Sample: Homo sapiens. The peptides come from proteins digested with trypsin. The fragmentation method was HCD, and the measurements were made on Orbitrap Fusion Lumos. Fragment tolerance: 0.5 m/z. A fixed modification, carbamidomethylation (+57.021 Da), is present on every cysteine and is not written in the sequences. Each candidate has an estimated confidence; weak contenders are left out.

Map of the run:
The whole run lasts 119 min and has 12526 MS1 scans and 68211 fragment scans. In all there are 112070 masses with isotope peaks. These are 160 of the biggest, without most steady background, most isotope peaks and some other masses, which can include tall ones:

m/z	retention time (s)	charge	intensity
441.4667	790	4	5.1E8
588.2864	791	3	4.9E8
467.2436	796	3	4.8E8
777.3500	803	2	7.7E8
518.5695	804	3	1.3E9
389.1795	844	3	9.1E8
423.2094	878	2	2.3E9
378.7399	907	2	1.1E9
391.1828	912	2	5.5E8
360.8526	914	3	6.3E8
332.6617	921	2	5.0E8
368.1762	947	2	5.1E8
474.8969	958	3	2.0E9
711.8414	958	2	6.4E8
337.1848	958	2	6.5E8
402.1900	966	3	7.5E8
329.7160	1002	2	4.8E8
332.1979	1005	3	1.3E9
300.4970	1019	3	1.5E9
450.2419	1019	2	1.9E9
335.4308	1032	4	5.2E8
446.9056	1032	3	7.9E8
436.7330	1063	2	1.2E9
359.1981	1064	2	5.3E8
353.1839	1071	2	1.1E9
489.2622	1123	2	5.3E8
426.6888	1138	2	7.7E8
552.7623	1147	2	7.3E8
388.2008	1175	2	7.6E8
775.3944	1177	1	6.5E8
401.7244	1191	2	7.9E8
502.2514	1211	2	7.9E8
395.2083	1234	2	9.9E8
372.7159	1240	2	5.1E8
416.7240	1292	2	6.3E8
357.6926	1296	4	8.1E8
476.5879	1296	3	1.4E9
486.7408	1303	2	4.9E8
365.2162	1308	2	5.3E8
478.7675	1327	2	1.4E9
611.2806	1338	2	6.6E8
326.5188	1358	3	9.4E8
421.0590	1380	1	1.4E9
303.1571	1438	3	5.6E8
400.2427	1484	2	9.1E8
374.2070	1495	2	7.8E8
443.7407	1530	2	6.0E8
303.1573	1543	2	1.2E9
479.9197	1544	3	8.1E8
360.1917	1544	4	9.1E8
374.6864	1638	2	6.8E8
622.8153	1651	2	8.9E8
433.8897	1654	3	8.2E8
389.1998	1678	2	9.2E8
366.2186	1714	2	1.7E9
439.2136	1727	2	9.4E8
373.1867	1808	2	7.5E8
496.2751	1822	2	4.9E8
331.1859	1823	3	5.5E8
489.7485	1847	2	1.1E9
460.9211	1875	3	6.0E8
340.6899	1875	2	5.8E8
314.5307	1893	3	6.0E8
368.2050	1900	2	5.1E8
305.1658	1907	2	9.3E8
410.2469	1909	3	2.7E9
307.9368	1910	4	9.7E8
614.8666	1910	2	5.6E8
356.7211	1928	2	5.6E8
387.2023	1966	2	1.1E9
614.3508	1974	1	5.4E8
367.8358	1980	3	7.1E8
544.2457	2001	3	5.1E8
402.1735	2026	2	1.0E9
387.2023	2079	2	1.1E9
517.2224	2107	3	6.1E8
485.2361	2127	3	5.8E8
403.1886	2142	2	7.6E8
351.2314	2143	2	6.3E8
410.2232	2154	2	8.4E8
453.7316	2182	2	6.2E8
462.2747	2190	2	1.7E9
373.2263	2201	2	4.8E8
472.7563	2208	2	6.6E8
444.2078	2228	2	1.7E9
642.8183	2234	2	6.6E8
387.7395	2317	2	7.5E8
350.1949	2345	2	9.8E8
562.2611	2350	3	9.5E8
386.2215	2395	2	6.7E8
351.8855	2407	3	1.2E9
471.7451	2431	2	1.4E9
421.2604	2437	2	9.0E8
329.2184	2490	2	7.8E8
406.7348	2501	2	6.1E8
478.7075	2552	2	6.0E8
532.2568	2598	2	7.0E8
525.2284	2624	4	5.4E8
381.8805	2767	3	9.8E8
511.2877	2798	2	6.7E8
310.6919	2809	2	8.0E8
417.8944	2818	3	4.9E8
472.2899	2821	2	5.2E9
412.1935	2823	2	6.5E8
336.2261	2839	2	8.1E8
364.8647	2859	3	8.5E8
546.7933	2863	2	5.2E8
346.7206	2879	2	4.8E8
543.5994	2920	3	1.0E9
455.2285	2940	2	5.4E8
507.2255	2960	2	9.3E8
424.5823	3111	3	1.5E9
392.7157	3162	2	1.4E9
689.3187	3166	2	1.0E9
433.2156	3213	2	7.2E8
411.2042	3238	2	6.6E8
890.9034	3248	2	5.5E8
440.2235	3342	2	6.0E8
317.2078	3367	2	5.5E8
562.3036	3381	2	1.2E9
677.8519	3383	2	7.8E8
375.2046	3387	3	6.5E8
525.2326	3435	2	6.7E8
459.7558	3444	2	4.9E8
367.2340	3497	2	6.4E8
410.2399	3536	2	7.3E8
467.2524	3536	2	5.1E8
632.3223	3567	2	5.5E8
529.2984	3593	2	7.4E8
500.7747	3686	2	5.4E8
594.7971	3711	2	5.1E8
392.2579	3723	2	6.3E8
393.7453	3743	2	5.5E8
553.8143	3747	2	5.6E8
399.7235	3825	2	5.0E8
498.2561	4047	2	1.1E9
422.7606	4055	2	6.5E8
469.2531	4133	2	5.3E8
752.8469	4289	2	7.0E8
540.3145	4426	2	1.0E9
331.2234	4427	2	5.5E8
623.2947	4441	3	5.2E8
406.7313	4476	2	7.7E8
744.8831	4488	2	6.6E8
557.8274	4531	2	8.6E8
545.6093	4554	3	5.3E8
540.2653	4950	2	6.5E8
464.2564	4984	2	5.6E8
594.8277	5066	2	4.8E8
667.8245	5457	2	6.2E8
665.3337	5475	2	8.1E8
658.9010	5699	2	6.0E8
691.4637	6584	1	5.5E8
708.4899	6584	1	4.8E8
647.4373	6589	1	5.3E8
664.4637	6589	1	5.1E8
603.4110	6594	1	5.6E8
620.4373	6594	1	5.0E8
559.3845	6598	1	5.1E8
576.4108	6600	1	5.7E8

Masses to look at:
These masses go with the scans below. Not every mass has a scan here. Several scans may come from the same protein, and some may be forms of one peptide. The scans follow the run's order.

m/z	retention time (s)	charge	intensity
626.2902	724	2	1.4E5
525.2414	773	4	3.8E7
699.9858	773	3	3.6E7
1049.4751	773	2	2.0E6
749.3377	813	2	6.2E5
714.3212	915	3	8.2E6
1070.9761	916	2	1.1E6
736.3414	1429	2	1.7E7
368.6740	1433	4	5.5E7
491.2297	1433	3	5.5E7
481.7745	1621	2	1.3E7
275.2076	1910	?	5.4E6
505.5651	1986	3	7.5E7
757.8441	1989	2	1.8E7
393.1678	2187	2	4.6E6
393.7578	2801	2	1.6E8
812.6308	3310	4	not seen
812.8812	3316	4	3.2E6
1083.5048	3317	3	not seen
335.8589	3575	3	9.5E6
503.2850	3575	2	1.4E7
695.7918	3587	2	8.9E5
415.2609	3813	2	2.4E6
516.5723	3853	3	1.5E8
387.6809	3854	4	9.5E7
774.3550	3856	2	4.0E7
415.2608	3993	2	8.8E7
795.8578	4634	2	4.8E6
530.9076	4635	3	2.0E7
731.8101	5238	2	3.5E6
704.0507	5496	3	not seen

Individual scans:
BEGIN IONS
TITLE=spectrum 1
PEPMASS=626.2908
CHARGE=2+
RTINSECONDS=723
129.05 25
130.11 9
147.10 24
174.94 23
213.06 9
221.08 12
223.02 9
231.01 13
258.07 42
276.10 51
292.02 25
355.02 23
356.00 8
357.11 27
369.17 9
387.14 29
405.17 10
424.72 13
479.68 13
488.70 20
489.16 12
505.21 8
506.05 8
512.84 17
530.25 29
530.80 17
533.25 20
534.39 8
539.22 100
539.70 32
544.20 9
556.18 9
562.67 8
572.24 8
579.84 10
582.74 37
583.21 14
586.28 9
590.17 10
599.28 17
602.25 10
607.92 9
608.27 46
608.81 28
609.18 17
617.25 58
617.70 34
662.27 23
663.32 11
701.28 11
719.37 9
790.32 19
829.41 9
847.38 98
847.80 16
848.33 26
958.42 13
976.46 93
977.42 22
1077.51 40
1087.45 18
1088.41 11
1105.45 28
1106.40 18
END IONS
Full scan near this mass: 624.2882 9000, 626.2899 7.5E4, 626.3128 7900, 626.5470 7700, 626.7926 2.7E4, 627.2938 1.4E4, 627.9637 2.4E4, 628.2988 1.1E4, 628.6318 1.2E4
Best hit: SSTEGKEQEEK
Confidence: almost certain
Source protein: Matrin-3 (MATR3, P43243)
Matched peaks: 129.05 -> y1-H2O, 147.10 -> y1 or a2, 174.94 -> b2, 258.07 -> b3-H2O, 276.10 -> y2 or b3, 387.14 -> b4-H2O or y3-H2O, 405.17 -> b4 or y3, 488.70 -> y8²⁺ or b9²⁺, 533.25 -> y4, 534.39 -> y4 iso1, 539.22 -> y9²⁺, 572.24 -> b6-H2O, 582.74 -> y10²⁺, 590.17 -> b6, 617.25 -> precursor-H2O²⁺, 662.27 -> y5, 663.32 -> y5 iso1, 701.28 -> b7-H2O, 719.37 -> b7, 790.32 -> y6, 829.41 -> y7-H2O or b8-H2O, 847.38 -> y7, 958.42 -> b9-H2O or y8-H2O, 976.46 -> y8, 977.42 -> y8 iso1, 1077.51 -> y9, 1087.45 -> b10-H2O, 1105.45 -> b10, 1106.40 -> b10 iso1

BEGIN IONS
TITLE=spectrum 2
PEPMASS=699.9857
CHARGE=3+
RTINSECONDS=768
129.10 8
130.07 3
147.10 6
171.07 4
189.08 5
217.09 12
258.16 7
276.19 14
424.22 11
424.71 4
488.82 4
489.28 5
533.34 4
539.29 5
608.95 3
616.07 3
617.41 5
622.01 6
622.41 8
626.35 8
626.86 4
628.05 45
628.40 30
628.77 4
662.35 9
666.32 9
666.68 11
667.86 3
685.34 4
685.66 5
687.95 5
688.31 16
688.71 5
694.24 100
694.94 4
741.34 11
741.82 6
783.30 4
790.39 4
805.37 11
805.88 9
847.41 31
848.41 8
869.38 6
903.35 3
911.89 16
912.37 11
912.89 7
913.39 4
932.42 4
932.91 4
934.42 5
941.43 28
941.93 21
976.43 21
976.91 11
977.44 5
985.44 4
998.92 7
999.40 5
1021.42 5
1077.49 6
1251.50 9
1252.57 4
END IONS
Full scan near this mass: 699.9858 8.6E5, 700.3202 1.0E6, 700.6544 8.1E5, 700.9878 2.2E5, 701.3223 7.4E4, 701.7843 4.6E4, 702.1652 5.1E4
Relative to scan 1, the neutral mass is about 846.37 Da heavier. Shared peaks include that scan's y4, y5, y6, y8, y9 and y9²⁺. Moved by the same mass: that scan's b2 to 1021.42 (b10 here).
Best hit: TDGSQKTESSTEGKEQEEK
Confidence: almost certain
Source protein: Matrin-3 (MATR3, P43243)
Matched peaks: 129.10 -> y1-H2O, 147.10 -> y1, 189.08 -> a2, 217.09 -> b2, 258.16 -> y2-H2O, 276.19 -> y2, 424.22 -> b8²⁺ or y7²⁺, 489.28 -> b5, 533.34 -> y4, 539.29 -> y9²⁺, 626.35 -> y11²⁺ or b12²⁺, 628.05 -> y17³⁺, 662.35 -> y5, 666.68 -> y18³⁺, 694.24 -> precursor-H2O³⁺, 741.34 -> y13²⁺, 783.30 -> b15²⁺, 790.39 -> y6, 805.37 -> y14²⁺, 847.41 -> y7 or b8, 869.38 -> y15²⁺, 911.89 -> b17²⁺, 932.42 -> y17-H2O²⁺, 934.42 -> b9, 941.43 -> y17²⁺, 976.43 -> y8, 976.91 -> b18²⁺, 998.92 -> y18²⁺, 1021.42 -> b10, 1077.49 -> y9, 1251.50 -> b12 or y11

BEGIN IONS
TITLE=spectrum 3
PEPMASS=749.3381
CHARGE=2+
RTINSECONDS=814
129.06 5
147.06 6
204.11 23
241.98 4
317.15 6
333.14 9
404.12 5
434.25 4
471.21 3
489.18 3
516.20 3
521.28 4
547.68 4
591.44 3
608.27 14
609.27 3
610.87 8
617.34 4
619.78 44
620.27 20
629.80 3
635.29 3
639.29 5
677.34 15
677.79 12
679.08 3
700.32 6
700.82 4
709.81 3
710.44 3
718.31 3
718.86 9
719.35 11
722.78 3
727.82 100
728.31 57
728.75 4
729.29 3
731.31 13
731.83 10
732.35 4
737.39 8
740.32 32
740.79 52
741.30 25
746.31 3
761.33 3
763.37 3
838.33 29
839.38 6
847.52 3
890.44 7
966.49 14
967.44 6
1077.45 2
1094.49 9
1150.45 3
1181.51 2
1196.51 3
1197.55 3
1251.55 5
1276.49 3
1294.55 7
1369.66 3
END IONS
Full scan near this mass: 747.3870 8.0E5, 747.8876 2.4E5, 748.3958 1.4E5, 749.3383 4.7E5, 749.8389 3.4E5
Best hit: [+43.0058]-TDGSQKTESSTEGK
Confidence: highly likely
Source protein: Matrin-3 (MATR3, P43243)
Matched peaks: 129.06 -> y1-H2O, 147.06 -> y1, 204.11 -> y2, 241.98 -> b2-H2O, 317.15 -> b3, 333.14 -> y3, 404.12 -> b4, 434.25 -> y4, 521.28 -> y5, 547.68 -> y10²⁺, 608.27 -> y6, 609.27 -> y6 iso1, 610.87 -> y12-H2O²⁺, 619.78 -> y12²⁺, 677.34 -> y13²⁺, 719.35 -> y7-H2O, 737.39 -> y7, 740.79 -> precursor-H2O²⁺, 761.33 -> b7, 838.33 -> y8, 839.38 -> y8 iso1, 890.44 -> b8, 966.49 -> y9, 967.44 -> y9 iso1, 1077.45 -> y10-NH3, 1094.49 -> y10, 1181.51 -> y11, 1276.49 -> b12-H2O, 1294.55 -> b12

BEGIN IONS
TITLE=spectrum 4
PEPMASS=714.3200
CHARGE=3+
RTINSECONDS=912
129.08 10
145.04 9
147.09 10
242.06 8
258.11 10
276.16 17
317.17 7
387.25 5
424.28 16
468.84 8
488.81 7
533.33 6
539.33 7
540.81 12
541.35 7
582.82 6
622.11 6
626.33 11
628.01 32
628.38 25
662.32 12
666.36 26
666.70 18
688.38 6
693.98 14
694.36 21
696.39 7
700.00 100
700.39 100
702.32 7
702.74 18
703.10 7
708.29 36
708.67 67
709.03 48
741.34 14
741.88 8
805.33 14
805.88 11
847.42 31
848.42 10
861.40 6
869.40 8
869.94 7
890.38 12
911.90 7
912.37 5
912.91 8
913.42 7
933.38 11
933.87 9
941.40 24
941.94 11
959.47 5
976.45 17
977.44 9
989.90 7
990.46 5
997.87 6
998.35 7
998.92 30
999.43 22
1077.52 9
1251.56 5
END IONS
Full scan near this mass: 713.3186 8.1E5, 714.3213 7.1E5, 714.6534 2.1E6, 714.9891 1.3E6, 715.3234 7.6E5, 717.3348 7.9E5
Relative to scan 2, this peptide measures about 43.00 Da heavier. Recurring here: scan 2's y8, y9, y9²⁺, y13²⁺, y17²⁺, y17³⁺, y18²⁺ and y18³⁺. Shifted by that mass, divided by the ion's charge: that scan's b17²⁺ to 933.38.
Best hit: [+43.0058]-TDGSQKTESSTEGKEQEEK
Confidence: highly likely
Source protein: Matrin-3 (MATR3, P43243)
Matched peaks: 129.08 -> y1-H2O, 145.04 -> b1, 147.09 -> y1, 242.06 -> b2-H2O, 258.11 -> y2-H2O, 276.16 -> y2, 317.17 -> b3, 387.25 -> y3-H2O, 424.28 -> y7²⁺, 533.33 -> y4, 539.33 -> y9²⁺, 582.82 -> y10²⁺, 626.33 -> y11²⁺, 628.01 -> y17³⁺, 662.32 -> y5, 666.70 -> y18³⁺, 708.67 -> precursor-H2O³⁺, 741.34 -> y13²⁺, 805.88 -> y14²⁺, 847.42 -> y7, 848.42 -> y7 iso1, 890.38 -> b8, 912.91 -> y16²⁺, 933.38 -> b17²⁺, 941.40 -> y17²⁺, 976.45 -> y8, 997.87 -> b18²⁺, 998.92 -> y18²⁺, 1077.52 -> y9, 1251.56 -> y11

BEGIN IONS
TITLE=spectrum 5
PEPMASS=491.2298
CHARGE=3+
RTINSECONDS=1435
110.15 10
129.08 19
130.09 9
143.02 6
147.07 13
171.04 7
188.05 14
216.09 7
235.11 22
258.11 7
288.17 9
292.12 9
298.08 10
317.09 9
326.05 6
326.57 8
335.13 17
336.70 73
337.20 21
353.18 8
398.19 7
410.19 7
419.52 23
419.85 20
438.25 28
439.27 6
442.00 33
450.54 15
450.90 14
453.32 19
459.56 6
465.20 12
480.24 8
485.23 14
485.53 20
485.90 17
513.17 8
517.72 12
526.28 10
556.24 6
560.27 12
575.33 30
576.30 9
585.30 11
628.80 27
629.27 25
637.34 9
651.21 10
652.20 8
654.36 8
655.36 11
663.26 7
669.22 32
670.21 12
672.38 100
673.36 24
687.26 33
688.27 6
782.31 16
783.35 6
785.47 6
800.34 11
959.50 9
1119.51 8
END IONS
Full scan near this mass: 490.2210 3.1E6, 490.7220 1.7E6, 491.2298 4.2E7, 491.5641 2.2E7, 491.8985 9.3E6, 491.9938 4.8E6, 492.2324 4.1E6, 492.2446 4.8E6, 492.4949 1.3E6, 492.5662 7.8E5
Best hit: NTHCSSLPHYQK
Confidence: almost certain
Source protein: Matrin-3 (MATR3, P43243)
Matched peaks: 110.15 -> imm H, 129.08 -> y1-H2O, 147.07 -> y1, 188.05 -> a2, 216.09 -> b2, 258.11 -> y2-NH3, 288.17 -> y4²⁺, 335.13 -> b3-H2O or b6-H2O²⁺, 336.70 -> y5²⁺, 353.18 -> b3, 419.85 -> y10³⁺, 438.25 -> y3, 439.27 -> y3 iso1, 453.32 -> y11³⁺, 480.24 -> y8²⁺, 485.53 -> precursor-H2O³⁺, 513.17 -> b4, 517.72 -> b9²⁺, 560.27 -> y9²⁺, 575.33 -> y4, 576.30 -> y4 iso1, 628.80 -> y10²⁺, 655.36 -> y5-NH3, 663.26 -> b11²⁺, 669.22 -> b6-H2O, 670.21 -> b6-H2O iso1, 672.38 -> y5, 673.36 -> y5 iso1, 687.26 -> b6, 688.27 -> b6 iso1, 782.31 -> b7-H2O, 785.47 -> y6, 800.34 -> b7, 959.50 -> y8, 1119.51 -> y9

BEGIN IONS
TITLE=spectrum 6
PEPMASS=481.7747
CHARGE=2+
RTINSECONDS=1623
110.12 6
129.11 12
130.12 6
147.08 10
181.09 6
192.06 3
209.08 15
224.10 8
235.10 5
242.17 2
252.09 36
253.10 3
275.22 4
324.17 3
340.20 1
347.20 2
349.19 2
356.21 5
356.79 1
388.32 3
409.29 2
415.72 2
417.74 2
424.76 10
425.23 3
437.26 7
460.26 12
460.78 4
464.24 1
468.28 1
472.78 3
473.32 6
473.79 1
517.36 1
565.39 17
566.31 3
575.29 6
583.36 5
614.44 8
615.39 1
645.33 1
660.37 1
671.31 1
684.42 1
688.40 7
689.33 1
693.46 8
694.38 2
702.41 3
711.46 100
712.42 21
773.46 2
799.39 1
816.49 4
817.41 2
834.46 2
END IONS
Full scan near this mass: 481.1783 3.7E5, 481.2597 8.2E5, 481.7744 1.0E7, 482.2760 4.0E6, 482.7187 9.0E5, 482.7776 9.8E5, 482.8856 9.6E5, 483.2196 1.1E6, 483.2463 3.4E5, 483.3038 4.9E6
Best hit: [+43.0058]-AHPPELKK
Confidence: more likely than not
Source protein: Small nuclear ribonucleoprotein G (SNRPG, P62308) (or a close relative), if the peptide is right
Matched peaks: 110.12 -> imm H, 129.11 -> y1-H2O, 147.08 -> y1, 224.10 -> a2, 235.10 -> b2-NH3, 252.09 -> b2, 275.22 -> y2, 356.21 -> y6²⁺, 388.32 -> y3, 424.76 -> y7²⁺, 472.78 -> precursor-H2O²⁺, 575.29 -> b5, 614.44 -> y5, 615.39 -> y5 iso1, 688.40 -> b6, 689.33 -> b6 iso1, 693.46 -> y6-H2O, 711.46 -> y6, 712.42 -> y6 iso1, 816.49 -> b7, 817.41 -> b7 iso1

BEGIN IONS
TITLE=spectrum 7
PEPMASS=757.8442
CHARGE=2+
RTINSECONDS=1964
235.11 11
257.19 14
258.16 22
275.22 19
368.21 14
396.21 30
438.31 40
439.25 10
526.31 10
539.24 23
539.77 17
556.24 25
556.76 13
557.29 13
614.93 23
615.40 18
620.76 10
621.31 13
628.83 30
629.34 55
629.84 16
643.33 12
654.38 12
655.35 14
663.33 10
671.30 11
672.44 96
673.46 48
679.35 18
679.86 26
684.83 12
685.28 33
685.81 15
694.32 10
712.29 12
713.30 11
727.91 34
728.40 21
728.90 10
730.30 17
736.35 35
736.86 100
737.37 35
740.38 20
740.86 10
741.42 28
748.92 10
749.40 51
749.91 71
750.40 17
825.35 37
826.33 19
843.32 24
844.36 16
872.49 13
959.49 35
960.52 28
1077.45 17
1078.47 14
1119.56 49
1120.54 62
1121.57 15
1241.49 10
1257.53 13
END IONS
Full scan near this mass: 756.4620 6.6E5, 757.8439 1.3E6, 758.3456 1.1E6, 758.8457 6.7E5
Compared with scan 5, the neutral mass is about 43.01 Da heavier. Recurring here: scan 5's y3, y5, y8, y9 and y10²⁺. Moved by the same mass: that scan's b3 to 396.21, b4 to 556.24, b6 to 730.30, b7 to 843.32.
Best hit: [+43.0058]-NTHCSSLPHYQK
Confidence: highly likely
Source protein: Matrin-3 (MATR3, P43243)
Matched peaks: 257.19 -> y2-H2O, 258.16 -> y2-NH3, 275.22 -> y2, 368.21 -> a3, 396.21 -> b3, 438.31 -> y3, 439.25 -> y3 iso1, 539.24 -> b4-NH3, 556.24 -> b4, 628.83 -> y10²⁺, 643.33 -> b5, 654.38 -> y5-H2O, 655.35 -> y5-NH3, 672.44 -> y5, 673.46 -> y5 iso1, 679.35 -> y11²⁺, 712.29 -> b6-H2O, 730.30 -> b6, 748.92 -> precursor-H2O²⁺, 825.35 -> b7-H2O, 843.32 -> b7, 844.36 -> b7 iso1, 872.49 -> y7, 959.49 -> y8, 1077.45 -> b9, 1078.47 -> b9 iso1, 1119.56 -> y9

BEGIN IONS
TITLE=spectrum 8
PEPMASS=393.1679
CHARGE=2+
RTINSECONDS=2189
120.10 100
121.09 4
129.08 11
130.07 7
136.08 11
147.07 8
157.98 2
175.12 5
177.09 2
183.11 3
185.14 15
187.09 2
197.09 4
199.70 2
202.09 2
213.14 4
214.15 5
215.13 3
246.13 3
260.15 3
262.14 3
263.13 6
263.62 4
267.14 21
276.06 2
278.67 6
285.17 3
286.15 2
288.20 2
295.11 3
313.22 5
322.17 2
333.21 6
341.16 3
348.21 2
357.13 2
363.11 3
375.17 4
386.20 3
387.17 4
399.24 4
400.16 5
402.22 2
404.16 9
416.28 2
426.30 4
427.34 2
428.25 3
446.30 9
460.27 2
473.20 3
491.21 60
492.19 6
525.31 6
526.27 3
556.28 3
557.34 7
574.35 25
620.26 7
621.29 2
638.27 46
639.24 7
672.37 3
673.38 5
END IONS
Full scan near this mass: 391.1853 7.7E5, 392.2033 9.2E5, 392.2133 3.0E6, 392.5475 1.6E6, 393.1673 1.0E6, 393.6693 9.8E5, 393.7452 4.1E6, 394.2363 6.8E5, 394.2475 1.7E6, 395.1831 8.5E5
Best hit: not identified

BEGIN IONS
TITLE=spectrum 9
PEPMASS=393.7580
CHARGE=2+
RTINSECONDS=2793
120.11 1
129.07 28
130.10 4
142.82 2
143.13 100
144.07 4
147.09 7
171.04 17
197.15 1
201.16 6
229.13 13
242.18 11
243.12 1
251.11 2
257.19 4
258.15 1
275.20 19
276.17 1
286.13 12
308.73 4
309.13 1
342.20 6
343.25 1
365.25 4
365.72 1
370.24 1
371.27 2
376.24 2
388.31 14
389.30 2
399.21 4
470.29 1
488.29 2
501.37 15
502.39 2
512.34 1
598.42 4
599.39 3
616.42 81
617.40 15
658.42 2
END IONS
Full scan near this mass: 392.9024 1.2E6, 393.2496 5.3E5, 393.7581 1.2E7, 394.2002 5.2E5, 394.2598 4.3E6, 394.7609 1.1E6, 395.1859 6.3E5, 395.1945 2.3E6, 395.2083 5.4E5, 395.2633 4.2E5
Best hit: GIDLLKK
Confidence: almost certain
Source protein: Matrin-3 (MATR3, P43243) (or a close relative)
Matched peaks: 129.07 -> y1-H2O, 143.13 -> a2, 147.09 -> y1, 171.04 -> b2, 257.19 -> y2-H2O, 275.20 -> y2, 286.13 -> b3, 308.73 -> y5²⁺, 365.25 -> y6²⁺, 388.31 -> y3, 389.30 -> y3 iso1, 399.21 -> b4, 501.37 -> y4, 502.39 -> y4 iso1, 512.34 -> b5, 598.42 -> y5-H2O, 616.42 -> y5, 617.40 -> y5 iso1

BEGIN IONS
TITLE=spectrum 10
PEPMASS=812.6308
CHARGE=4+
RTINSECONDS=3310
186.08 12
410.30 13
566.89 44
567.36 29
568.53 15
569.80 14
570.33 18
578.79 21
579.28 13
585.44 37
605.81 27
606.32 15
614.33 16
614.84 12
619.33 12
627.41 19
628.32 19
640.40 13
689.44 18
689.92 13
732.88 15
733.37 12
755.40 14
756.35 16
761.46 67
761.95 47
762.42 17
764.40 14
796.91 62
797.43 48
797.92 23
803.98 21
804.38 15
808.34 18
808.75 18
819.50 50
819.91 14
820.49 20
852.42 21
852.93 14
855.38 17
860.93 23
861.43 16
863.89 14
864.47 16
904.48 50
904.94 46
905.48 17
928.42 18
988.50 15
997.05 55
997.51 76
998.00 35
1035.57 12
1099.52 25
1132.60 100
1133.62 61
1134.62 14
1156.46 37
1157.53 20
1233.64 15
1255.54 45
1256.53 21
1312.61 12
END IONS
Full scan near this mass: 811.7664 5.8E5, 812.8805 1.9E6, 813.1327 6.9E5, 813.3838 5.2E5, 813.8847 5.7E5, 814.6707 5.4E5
Best hit: GSGFGHNGVDGNGVGQSQAGSGSTPSEPHPVLEK
Confidence: almost certain
Source protein: YTH domain-containing family protein 2 (YTHDF2, Q9Y5A9)
Matched peaks: 410.30 -> y7²⁺, 566.89 -> y10²⁺, 578.79 -> b13²⁺, 585.44 -> y5, 689.44 -> y13²⁺, 732.88 -> y14²⁺, 755.40 -> b17-H2O²⁺ or y23³⁺, 761.46 -> y15²⁺, 764.40 -> b17²⁺, 796.91 -> y16²⁺, 808.34 -> precursor-H2O⁴⁺, 819.50 -> y7, 860.93 -> y17²⁺, 863.89 -> b19²⁺, 904.48 -> y18²⁺, 928.42 -> b10, 997.05 -> y20²⁺, 1035.57 -> y9, 1099.52 -> b12, 1132.60 -> y10, 1133.62 -> y10 iso1, 1156.46 -> b13, 1157.53 -> b13 iso1, 1233.64 -> y11, 1255.54 -> b14, 1256.53 -> b14 iso1, 1312.61 -> b15

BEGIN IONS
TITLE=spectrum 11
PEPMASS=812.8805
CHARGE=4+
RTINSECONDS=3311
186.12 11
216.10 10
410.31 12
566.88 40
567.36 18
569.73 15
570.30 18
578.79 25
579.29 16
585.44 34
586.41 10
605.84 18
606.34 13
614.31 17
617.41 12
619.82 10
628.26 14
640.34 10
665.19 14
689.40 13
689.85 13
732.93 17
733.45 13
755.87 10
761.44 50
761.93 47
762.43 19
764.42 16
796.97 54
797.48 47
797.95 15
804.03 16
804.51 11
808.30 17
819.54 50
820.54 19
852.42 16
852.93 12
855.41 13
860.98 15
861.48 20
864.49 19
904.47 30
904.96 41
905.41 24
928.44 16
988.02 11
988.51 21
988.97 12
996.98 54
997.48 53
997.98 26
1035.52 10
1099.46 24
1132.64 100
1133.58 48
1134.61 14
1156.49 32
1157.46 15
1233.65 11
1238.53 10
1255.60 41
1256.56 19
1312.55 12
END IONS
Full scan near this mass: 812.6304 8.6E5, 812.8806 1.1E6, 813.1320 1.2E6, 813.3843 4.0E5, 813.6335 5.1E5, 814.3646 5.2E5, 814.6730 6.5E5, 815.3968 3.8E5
Best hit: GSGFGHNGVDGNGVGQSQAGSGSTPSEPHPVLEK as its M+1 isotope
Confidence: highly likely
Source protein: YTH domain-containing family protein 2 (YTHDF2, Q9Y5A9)
Matched peaks: 410.31 -> y7²⁺, 566.88 -> y10²⁺, 578.79 -> b13²⁺, 585.44 -> y5, 586.41 -> y5 iso1, 617.41 -> y11²⁺, 628.26 -> b14²⁺, 665.19 -> y20³⁺, 689.40 -> y13²⁺, 732.93 -> y14²⁺, 761.44 -> y15²⁺, 764.42 -> b17²⁺, 796.97 -> y16²⁺, 808.30 -> precursor-H2O⁴⁺, 819.54 -> y7, 820.54 -> y7 iso1, 860.98 -> y17²⁺, 904.47 -> y18²⁺, 928.44 -> b10, 988.02 -> y20-H2O²⁺, 996.98 -> y20²⁺, 1035.52 -> y9, 1099.46 -> b12, 1132.64 -> y10, 1133.58 -> y10 iso1, 1156.49 -> b13, 1157.46 -> b13 iso1, 1233.65 -> y11, 1238.53 -> b14-NH3, 1255.60 -> b14, 1256.56 -> b14 iso1, 1312.55 -> b15

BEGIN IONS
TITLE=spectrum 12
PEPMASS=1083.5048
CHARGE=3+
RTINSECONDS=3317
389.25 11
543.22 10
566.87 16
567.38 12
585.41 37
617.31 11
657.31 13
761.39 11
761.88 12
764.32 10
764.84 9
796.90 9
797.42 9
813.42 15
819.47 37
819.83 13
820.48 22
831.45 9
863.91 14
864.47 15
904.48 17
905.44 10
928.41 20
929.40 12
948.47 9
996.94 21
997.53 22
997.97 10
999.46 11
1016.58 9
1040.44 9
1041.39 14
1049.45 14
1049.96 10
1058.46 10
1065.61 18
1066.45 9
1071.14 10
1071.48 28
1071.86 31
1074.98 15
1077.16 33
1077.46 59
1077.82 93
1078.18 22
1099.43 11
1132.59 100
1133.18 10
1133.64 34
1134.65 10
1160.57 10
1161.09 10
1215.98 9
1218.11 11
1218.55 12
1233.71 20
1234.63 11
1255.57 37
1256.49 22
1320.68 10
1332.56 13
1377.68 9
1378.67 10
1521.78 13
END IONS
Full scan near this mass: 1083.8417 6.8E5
Best hit: GSGFGHNGVDGNGVGQSQAGSGSTPSEPHPVLEK as its M+1 isotope
Confidence: more likely than not
Other contenders: GSGFGHNGVDGN[+0.9840]GVGQSQAGSGSTPSEPHPVLEK [less likely]
Source protein: YTH domain-containing family protein 2 (YTHDF2, Q9Y5A9)
Matched peaks (best match): 389.25 -> y3, 543.22 -> b6, 566.87 -> y10²⁺, 567.38 -> y5-H2O, 585.41 -> y5, 617.31 -> y11²⁺, 657.31 -> b7, 761.39 -> y15²⁺, 764.32 -> b17²⁺, 796.90 -> y16²⁺, 813.42 -> b9, 819.47 -> y7, 863.91 -> b19²⁺, 904.48 -> y18²⁺, 928.41 -> b10, 929.40 -> b10 iso1, 996.94 -> y20²⁺, 1049.45 -> b24-H2O²⁺, 1058.46 -> b24²⁺, 1071.48 -> a12, 1074.98 -> y22²⁺, 1077.46 -> precursor-H2O³⁺, 1099.43 -> b12, 1132.59 -> y10, 1160.57 -> y24²⁺, 1218.55 -> y25²⁺, 1233.71 -> y11, 1234.63 -> y11 iso1, 1255.57 -> b14, 1256.49 -> b14 iso1, 1320.68 -> y12, 1332.56 -> b29²⁺, 1377.68 -> y13, 1378.67 -> y13 iso1, 1521.78 -> y15

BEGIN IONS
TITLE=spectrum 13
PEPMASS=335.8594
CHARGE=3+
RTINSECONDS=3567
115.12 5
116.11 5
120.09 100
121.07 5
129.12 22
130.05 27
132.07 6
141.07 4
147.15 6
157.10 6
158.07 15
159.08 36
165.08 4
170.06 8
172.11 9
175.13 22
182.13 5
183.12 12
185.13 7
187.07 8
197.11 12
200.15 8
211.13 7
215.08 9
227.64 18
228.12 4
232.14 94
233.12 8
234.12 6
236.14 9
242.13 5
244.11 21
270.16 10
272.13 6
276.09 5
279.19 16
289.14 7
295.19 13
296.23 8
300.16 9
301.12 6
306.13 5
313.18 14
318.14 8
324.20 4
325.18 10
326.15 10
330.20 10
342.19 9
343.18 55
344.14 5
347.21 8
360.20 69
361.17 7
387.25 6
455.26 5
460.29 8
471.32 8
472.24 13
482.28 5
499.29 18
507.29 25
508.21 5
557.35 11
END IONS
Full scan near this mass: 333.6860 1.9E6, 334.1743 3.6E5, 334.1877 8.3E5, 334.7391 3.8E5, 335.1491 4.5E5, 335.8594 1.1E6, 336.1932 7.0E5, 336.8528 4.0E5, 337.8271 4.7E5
Best hit: KALWFQGR
Confidence: almost certain
Source protein: Matrin-3 (MATR3, P43243)
Matched peaks: 120.09 -> imm F, 158.07 -> y1-NH3, 159.08 -> imm W, 172.11 -> a2, 175.13 -> y1, 182.13 -> b2-H2O, 183.12 -> b2-NH3, 200.15 -> b2, 215.08 -> y2-NH3, 232.14 -> y2, 295.19 -> b3-H2O, 313.18 -> b3, 330.20 -> precursor-H2O³⁺, 342.19 -> y3-H2O, 343.18 -> y3-NH3, 347.21 -> y5²⁺, 360.20 -> y3, 361.17 -> y3 iso1, 499.29 -> b4, 507.29 -> y4, 508.21 -> y4 iso1

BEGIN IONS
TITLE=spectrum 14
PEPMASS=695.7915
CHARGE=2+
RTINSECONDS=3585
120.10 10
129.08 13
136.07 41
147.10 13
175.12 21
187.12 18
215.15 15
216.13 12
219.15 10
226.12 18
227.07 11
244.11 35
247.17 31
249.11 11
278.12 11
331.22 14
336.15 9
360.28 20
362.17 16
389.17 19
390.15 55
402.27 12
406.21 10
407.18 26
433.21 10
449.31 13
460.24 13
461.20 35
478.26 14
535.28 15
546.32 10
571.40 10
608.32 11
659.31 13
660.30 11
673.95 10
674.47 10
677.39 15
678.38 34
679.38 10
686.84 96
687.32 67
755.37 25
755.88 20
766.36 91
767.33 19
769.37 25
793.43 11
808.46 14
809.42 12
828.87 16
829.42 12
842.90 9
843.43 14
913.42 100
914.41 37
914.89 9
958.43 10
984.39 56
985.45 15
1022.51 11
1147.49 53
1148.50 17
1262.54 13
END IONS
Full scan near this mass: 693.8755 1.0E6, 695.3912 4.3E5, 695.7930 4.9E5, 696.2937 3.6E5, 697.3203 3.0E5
Best hit: QDYAFACEQMK
Confidence: almost certain
Source protein: Leukocyte receptor cluster member 8 (LENG8, Q96PV6)
Matched peaks: 120.10 -> imm F, 129.08 -> y1-H2O, 136.07 -> imm Y, 147.10 -> y1, 226.12 -> b2-H2O, 244.11 -> b2, 278.12 -> y2, 389.17 -> b3-H2O or y3-NH3, 390.15 -> b3-NH3, 406.21 -> y3, 407.18 -> b3, 460.24 -> b4-H2O, 461.20 -> b4-NH3, 478.26 -> b4, 535.28 -> y4, 608.32 -> b5-NH3, 686.84 -> precursor-H2O²⁺, 766.36 -> y6, 767.33 -> y6 iso1, 913.42 -> y7, 914.41 -> y7 iso1, 984.39 -> y8, 1147.49 -> y9, 1148.50 -> y9 iso1, 1262.54 -> y10

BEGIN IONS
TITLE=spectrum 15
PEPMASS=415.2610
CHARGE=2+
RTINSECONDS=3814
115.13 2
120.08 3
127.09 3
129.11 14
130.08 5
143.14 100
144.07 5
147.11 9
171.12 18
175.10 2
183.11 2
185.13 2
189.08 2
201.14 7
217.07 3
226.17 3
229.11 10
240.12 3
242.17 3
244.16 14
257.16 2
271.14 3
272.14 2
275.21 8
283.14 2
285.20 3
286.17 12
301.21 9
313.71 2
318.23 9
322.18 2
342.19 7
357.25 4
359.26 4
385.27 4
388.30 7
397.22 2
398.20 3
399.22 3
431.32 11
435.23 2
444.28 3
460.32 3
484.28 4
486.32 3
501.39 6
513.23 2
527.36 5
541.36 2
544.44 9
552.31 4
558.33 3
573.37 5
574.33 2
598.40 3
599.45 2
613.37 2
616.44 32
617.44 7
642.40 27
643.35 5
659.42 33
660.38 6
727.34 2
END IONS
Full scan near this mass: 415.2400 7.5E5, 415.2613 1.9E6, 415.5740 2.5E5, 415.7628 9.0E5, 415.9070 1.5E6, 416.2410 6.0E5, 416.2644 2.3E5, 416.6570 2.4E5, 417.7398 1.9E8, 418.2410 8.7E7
Compared with scan 9, this peptide measures about 43.01 Da heavier. Recurring here: that scan's b2, b3 and y1. Shifted by that mass: that scan's y2 to 318.23, y3 to 431.32, y4 to 544.44, y5 to 659.42.
Best hit: GIDLLK[+43.0058]K
Confidence: highly likely
Source protein: Matrin-3 (MATR3, P43243) (or a close relative)
Matched peaks: 129.11 -> y1-H2O, 143.14 -> a2, 147.11 -> y1, 171.12 -> b2, 286.17 -> b3, 301.21 -> y2-NH3, 318.23 -> y2, 431.32 -> y3, 484.28 -> a5, 527.36 -> y4-NH3, 544.44 -> y4, 642.40 -> y5-NH3, 643.35 -> y5-NH3 iso1, 659.42 -> y5, 660.38 -> y5 iso1

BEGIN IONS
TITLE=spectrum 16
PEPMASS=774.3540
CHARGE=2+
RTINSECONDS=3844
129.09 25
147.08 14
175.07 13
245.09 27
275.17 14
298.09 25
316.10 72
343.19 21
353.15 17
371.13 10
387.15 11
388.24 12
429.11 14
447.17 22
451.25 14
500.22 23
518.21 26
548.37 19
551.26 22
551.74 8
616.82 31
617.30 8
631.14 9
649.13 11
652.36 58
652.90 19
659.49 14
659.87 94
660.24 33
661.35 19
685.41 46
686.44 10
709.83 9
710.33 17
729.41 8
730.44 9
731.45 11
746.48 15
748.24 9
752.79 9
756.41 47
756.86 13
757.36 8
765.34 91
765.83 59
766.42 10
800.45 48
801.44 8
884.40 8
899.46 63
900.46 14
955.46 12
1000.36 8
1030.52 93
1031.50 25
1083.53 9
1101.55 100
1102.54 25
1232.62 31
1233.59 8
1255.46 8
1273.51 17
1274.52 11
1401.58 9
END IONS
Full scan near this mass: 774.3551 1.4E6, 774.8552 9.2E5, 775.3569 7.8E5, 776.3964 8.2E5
Best hit: EDAMAMVDHCLKK
Confidence: almost certain
Source protein: Matrin-3 (MATR3, P43243)
Matched peaks: 129.09 -> y1-H2O, 147.08 -> y1, 245.09 -> b2, 275.17 -> y2, 298.09 -> b3-H2O, 316.10 -> b3, 388.24 -> y3, 429.11 -> b4-H2O, 447.17 -> b4, 500.22 -> b5-H2O, 518.21 -> b5, 548.37 -> y4, 551.26 -> y9²⁺, 616.82 -> y10²⁺, 631.14 -> b6-H2O, 649.13 -> b6, 652.36 -> y11²⁺, 685.41 -> y5, 686.44 -> y5 iso1, 710.33 -> y12²⁺, 748.24 -> b7, 765.34 -> precursor-H2O²⁺, 800.45 -> y6, 801.44 -> y6 iso1, 899.46 -> y7, 900.46 -> y7 iso1, 1000.36 -> b9, 1030.52 -> y8, 1031.50 -> y8 iso1, 1083.53 -> y9-H2O, 1101.55 -> y9, 1102.54 -> y9 iso1, 1232.62 -> y10, 1233.59 -> y10 iso1, 1255.46 -> b11-H2O, 1273.51 -> b11, 1274.52 -> b11 iso1, 1401.58 -> b12

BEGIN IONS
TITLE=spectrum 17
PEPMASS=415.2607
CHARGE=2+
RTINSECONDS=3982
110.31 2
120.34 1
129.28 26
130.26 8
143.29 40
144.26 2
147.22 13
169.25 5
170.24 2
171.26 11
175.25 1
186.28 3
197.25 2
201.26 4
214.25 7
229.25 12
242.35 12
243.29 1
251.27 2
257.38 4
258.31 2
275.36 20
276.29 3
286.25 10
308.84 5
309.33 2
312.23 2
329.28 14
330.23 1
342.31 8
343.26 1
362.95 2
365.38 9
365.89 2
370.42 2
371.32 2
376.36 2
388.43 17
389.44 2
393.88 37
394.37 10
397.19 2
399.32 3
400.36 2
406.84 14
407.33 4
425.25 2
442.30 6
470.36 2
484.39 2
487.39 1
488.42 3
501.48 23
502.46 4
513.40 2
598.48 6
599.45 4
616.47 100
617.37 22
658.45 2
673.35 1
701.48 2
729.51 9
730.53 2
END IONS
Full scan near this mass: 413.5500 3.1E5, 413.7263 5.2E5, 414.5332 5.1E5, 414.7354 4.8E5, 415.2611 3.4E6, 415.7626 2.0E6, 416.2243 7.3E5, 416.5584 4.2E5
Relative to scan 9, this peptide measures about 43.01 Da heavier. Recurring here: that scan's y1, y2, y3, y4, y5, y5²⁺ and y6²⁺. Moved by the same mass: that scan's b2 to 214.25, b3 to 329.28, b4 to 442.30.
Best hit: [+43.0058]-GIDLLKK
Confidence: more likely than not
Source protein: Matrin-3 (MATR3, P43243) (or a close relative), if the peptide is right
Matched peaks: 129.28 -> y1-H2O, 147.22 -> y1, 186.28 -> a2, 214.25 -> b2, 251.27 -> y4²⁺, 257.38 -> y2-H2O, 275.36 -> y2, 308.84 -> y5²⁺, 329.28 -> b3, 342.31 -> b6²⁺, 365.38 -> y6²⁺, 388.43 -> y3, 389.44 -> y3 iso1, 442.30 -> b4, 484.39 -> y4-NH3, 501.48 -> y4, 502.46 -> y4 iso1, 598.48 -> y5-H2O, 616.47 -> y5, 617.37 -> y5 iso1, 729.51 -> y6, 730.53 -> y6 iso1

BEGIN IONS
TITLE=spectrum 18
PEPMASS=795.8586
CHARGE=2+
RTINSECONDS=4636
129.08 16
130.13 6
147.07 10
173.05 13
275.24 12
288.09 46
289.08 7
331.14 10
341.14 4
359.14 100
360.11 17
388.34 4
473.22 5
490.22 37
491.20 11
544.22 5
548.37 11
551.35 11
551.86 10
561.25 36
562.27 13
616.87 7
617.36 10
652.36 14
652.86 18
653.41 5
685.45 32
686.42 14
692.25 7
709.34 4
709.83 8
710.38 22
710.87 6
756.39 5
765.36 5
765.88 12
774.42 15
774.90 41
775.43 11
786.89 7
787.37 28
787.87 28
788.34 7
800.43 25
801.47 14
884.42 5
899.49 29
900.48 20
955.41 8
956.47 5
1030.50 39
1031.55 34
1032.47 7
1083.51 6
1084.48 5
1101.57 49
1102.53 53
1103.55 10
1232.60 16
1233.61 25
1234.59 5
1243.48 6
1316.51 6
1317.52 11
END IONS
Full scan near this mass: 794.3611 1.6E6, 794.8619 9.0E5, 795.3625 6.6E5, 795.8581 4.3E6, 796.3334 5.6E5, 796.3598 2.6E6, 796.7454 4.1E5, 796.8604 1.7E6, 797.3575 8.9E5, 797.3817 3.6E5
Compared with scan 16, the neutral mass is about 43.01 Da heavier. Shared peaks include scan 16's y7, y8, y9, y9²⁺, y10, y10²⁺, y11²⁺ and y12²⁺. Moved by the same mass: scan 16's b2 to 288.09, b3 to 359.14, b4 to 490.22, b5 to 561.25, b6 to 692.25.
Best hit: [+43.0058]-EDAMAMVDHCLKK
Confidence: highly likely
Source protein: Matrin-3 (MATR3, P43243)
Matched peaks: 129.08 -> y1-H2O, 147.07 -> y1, 173.05 -> b1, 275.24 -> y2, 288.09 -> b2, 331.14 -> a3, 341.14 -> b3-H2O, 359.14 -> b3, 360.11 -> b3 iso1, 388.34 -> y3, 473.22 -> b4-NH3, 490.22 -> b4, 491.20 -> b4 iso1, 544.22 -> b5-NH3, 548.37 -> y4, 551.35 -> y9²⁺, 561.25 -> b5, 562.27 -> b5 iso1, 616.87 -> y10²⁺, 652.36 -> y11²⁺, 685.45 -> y5, 686.42 -> y5 iso1, 692.25 -> b6, 709.83 -> y12²⁺, 786.89 -> precursor-H2O²⁺, 800.43 -> y6, 801.47 -> y6 iso1, 899.49 -> y7, 900.48 -> y7 iso1, 1030.50 -> y8, 1083.51 -> y9-H2O, 1101.57 -> y9, 1232.60 -> y10, 1316.51 -> b11

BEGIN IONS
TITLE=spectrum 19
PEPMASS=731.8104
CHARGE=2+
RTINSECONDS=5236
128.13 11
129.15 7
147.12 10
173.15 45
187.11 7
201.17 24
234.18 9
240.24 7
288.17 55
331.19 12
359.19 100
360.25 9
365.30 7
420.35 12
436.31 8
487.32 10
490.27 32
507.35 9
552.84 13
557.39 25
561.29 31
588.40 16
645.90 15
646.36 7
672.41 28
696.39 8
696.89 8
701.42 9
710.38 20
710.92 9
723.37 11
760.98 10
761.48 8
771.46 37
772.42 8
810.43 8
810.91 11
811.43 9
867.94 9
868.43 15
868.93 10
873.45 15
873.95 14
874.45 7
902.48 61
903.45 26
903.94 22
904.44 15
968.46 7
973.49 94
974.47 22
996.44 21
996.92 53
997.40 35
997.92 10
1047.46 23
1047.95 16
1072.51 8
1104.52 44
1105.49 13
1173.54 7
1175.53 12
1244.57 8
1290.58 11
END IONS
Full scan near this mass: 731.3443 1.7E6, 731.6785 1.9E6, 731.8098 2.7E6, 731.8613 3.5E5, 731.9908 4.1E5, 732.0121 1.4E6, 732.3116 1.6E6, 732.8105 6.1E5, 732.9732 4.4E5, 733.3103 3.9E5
Compared with scan 18, the neutral mass is about 128.10 Da lighter. Recurring here: that scan's b1, b2, b3, b4, b5 and y1. Shifted by that mass: scan 18's y4 to 420.35 (y3 here), y5 to 557.39 (y4 here), y6 to 672.41 (y5 here), y7 to 771.46 (y6 here), y8 to 902.48 (y7 here).
Best hit: [+43.0058]-EDAMAMVDHCLK
Confidence: highly likely
Source protein: Matrin-3 (MATR3, P43243)
Matched peaks: 147.12 -> y1, 173.15 -> b1, 288.17 -> b2, 331.19 -> a3, 359.19 -> b3, 360.25 -> b3 iso1, 420.35 -> y3, 487.32 -> y8²⁺, 490.27 -> b4, 552.84 -> y9²⁺, 557.39 -> y4, 561.29 -> b5, 588.40 -> y10²⁺, 645.90 -> y11²⁺, 672.41 -> y5, 771.46 -> y6, 772.42 -> y6 iso1, 902.48 -> y7, 903.45 -> y7 iso1, 973.49 -> y8, 974.47 -> y8 iso1, 1104.52 -> y9, 1105.49 -> y9 iso1, 1175.53 -> y10, 1290.58 -> y11

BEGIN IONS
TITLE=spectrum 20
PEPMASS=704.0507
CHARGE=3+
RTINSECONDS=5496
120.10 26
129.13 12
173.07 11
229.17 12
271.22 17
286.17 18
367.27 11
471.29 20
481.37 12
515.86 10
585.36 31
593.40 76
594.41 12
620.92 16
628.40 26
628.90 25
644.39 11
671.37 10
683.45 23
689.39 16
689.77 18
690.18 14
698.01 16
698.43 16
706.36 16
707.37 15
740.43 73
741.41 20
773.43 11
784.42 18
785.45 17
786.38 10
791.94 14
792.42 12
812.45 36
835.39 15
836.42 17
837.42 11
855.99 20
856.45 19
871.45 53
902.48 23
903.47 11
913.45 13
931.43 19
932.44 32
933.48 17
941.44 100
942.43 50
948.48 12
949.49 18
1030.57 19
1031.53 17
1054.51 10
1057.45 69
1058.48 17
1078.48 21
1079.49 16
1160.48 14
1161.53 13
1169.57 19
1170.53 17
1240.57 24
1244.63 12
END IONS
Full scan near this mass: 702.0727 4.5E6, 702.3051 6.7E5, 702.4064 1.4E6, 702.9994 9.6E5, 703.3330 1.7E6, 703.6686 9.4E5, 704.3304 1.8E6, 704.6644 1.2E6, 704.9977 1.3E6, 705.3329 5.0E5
Best hit: none found

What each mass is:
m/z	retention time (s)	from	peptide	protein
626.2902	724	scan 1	SSTEGKEQEEK	MATR3
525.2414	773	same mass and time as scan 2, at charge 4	TDGSQKTESSTEGKEQEEK	MATR3
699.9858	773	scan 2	TDGSQKTESSTEGKEQEEK	MATR3
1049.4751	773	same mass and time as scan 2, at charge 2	TDGSQKTESSTEGKEQEEK	MATR3
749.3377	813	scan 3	[+43.0058]-TDGSQKTESSTEGK	MATR3
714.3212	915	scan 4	[+43.0058]-TDGSQKTESSTEGKEQEEK	MATR3
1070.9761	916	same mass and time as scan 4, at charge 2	[+43.0058]-TDGSQKTESSTEGKEQEEK	MATR3
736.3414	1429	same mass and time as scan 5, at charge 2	NTHCSSLPHYQK	MATR3
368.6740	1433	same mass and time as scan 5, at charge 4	NTHCSSLPHYQK	MATR3
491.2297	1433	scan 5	NTHCSSLPHYQK	MATR3
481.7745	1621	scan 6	[+43.0058]-AHPPELKK (uncertain)	SNRPG (or a close relative), if the peptide is right
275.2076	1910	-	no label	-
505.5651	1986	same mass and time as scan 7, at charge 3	[+43.0058]-NTHCSSLPHYQK	MATR3
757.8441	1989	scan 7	[+43.0058]-NTHCSSLPHYQK	MATR3
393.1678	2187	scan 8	no label	-
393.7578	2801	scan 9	GIDLLKK	MATR3 (or a close relative)
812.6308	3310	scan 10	GSGFGHNGVDGNGVGQSQAGSGSTPSEPHPVLEK	YTHDF2
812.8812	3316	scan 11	GSGFGHNGVDGNGVGQSQAGSGSTPSEPHPVLEK as its M+1 isotope	YTHDF2
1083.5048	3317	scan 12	GSGFGHNGVDGNGVGQSQAGSGSTPSEPHPVLEK as its M+1 isotope (modification uncertain)	YTHDF2
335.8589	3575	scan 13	KALWFQGR	MATR3
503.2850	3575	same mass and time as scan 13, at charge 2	KALWFQGR	MATR3
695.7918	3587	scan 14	QDYAFACEQMK	LENG8
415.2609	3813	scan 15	GIDLLK[+43.0058]K	MATR3 (or a close relative)
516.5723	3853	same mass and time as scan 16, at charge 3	EDAMAMVDHCLKK	MATR3
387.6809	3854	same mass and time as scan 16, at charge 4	EDAMAMVDHCLKK	MATR3
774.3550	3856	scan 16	EDAMAMVDHCLKK	MATR3
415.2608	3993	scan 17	[+43.0058]-GIDLLKK (uncertain)	MATR3 (or a close relative), if the peptide is right
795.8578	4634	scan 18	[+43.0058]-EDAMAMVDHCLKK	MATR3
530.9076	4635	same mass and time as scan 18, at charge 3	[+43.0058]-EDAMAMVDHCLKK	MATR3
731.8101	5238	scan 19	[+43.0058]-EDAMAMVDHCLK	MATR3
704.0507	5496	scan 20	no label	-

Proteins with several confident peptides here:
- Scans 1, 2, 3, 4, 5, 7, 9, 13, 15, 16, 18 and 19: 8 peptides of Matrin-3 (MATR3, P43243). These scans cover residues 543-562, 583-589, 612-630 and 818-829 of its 847 residues. 1 of the peptides could also come from a close relative. Scan 17 may belong here too.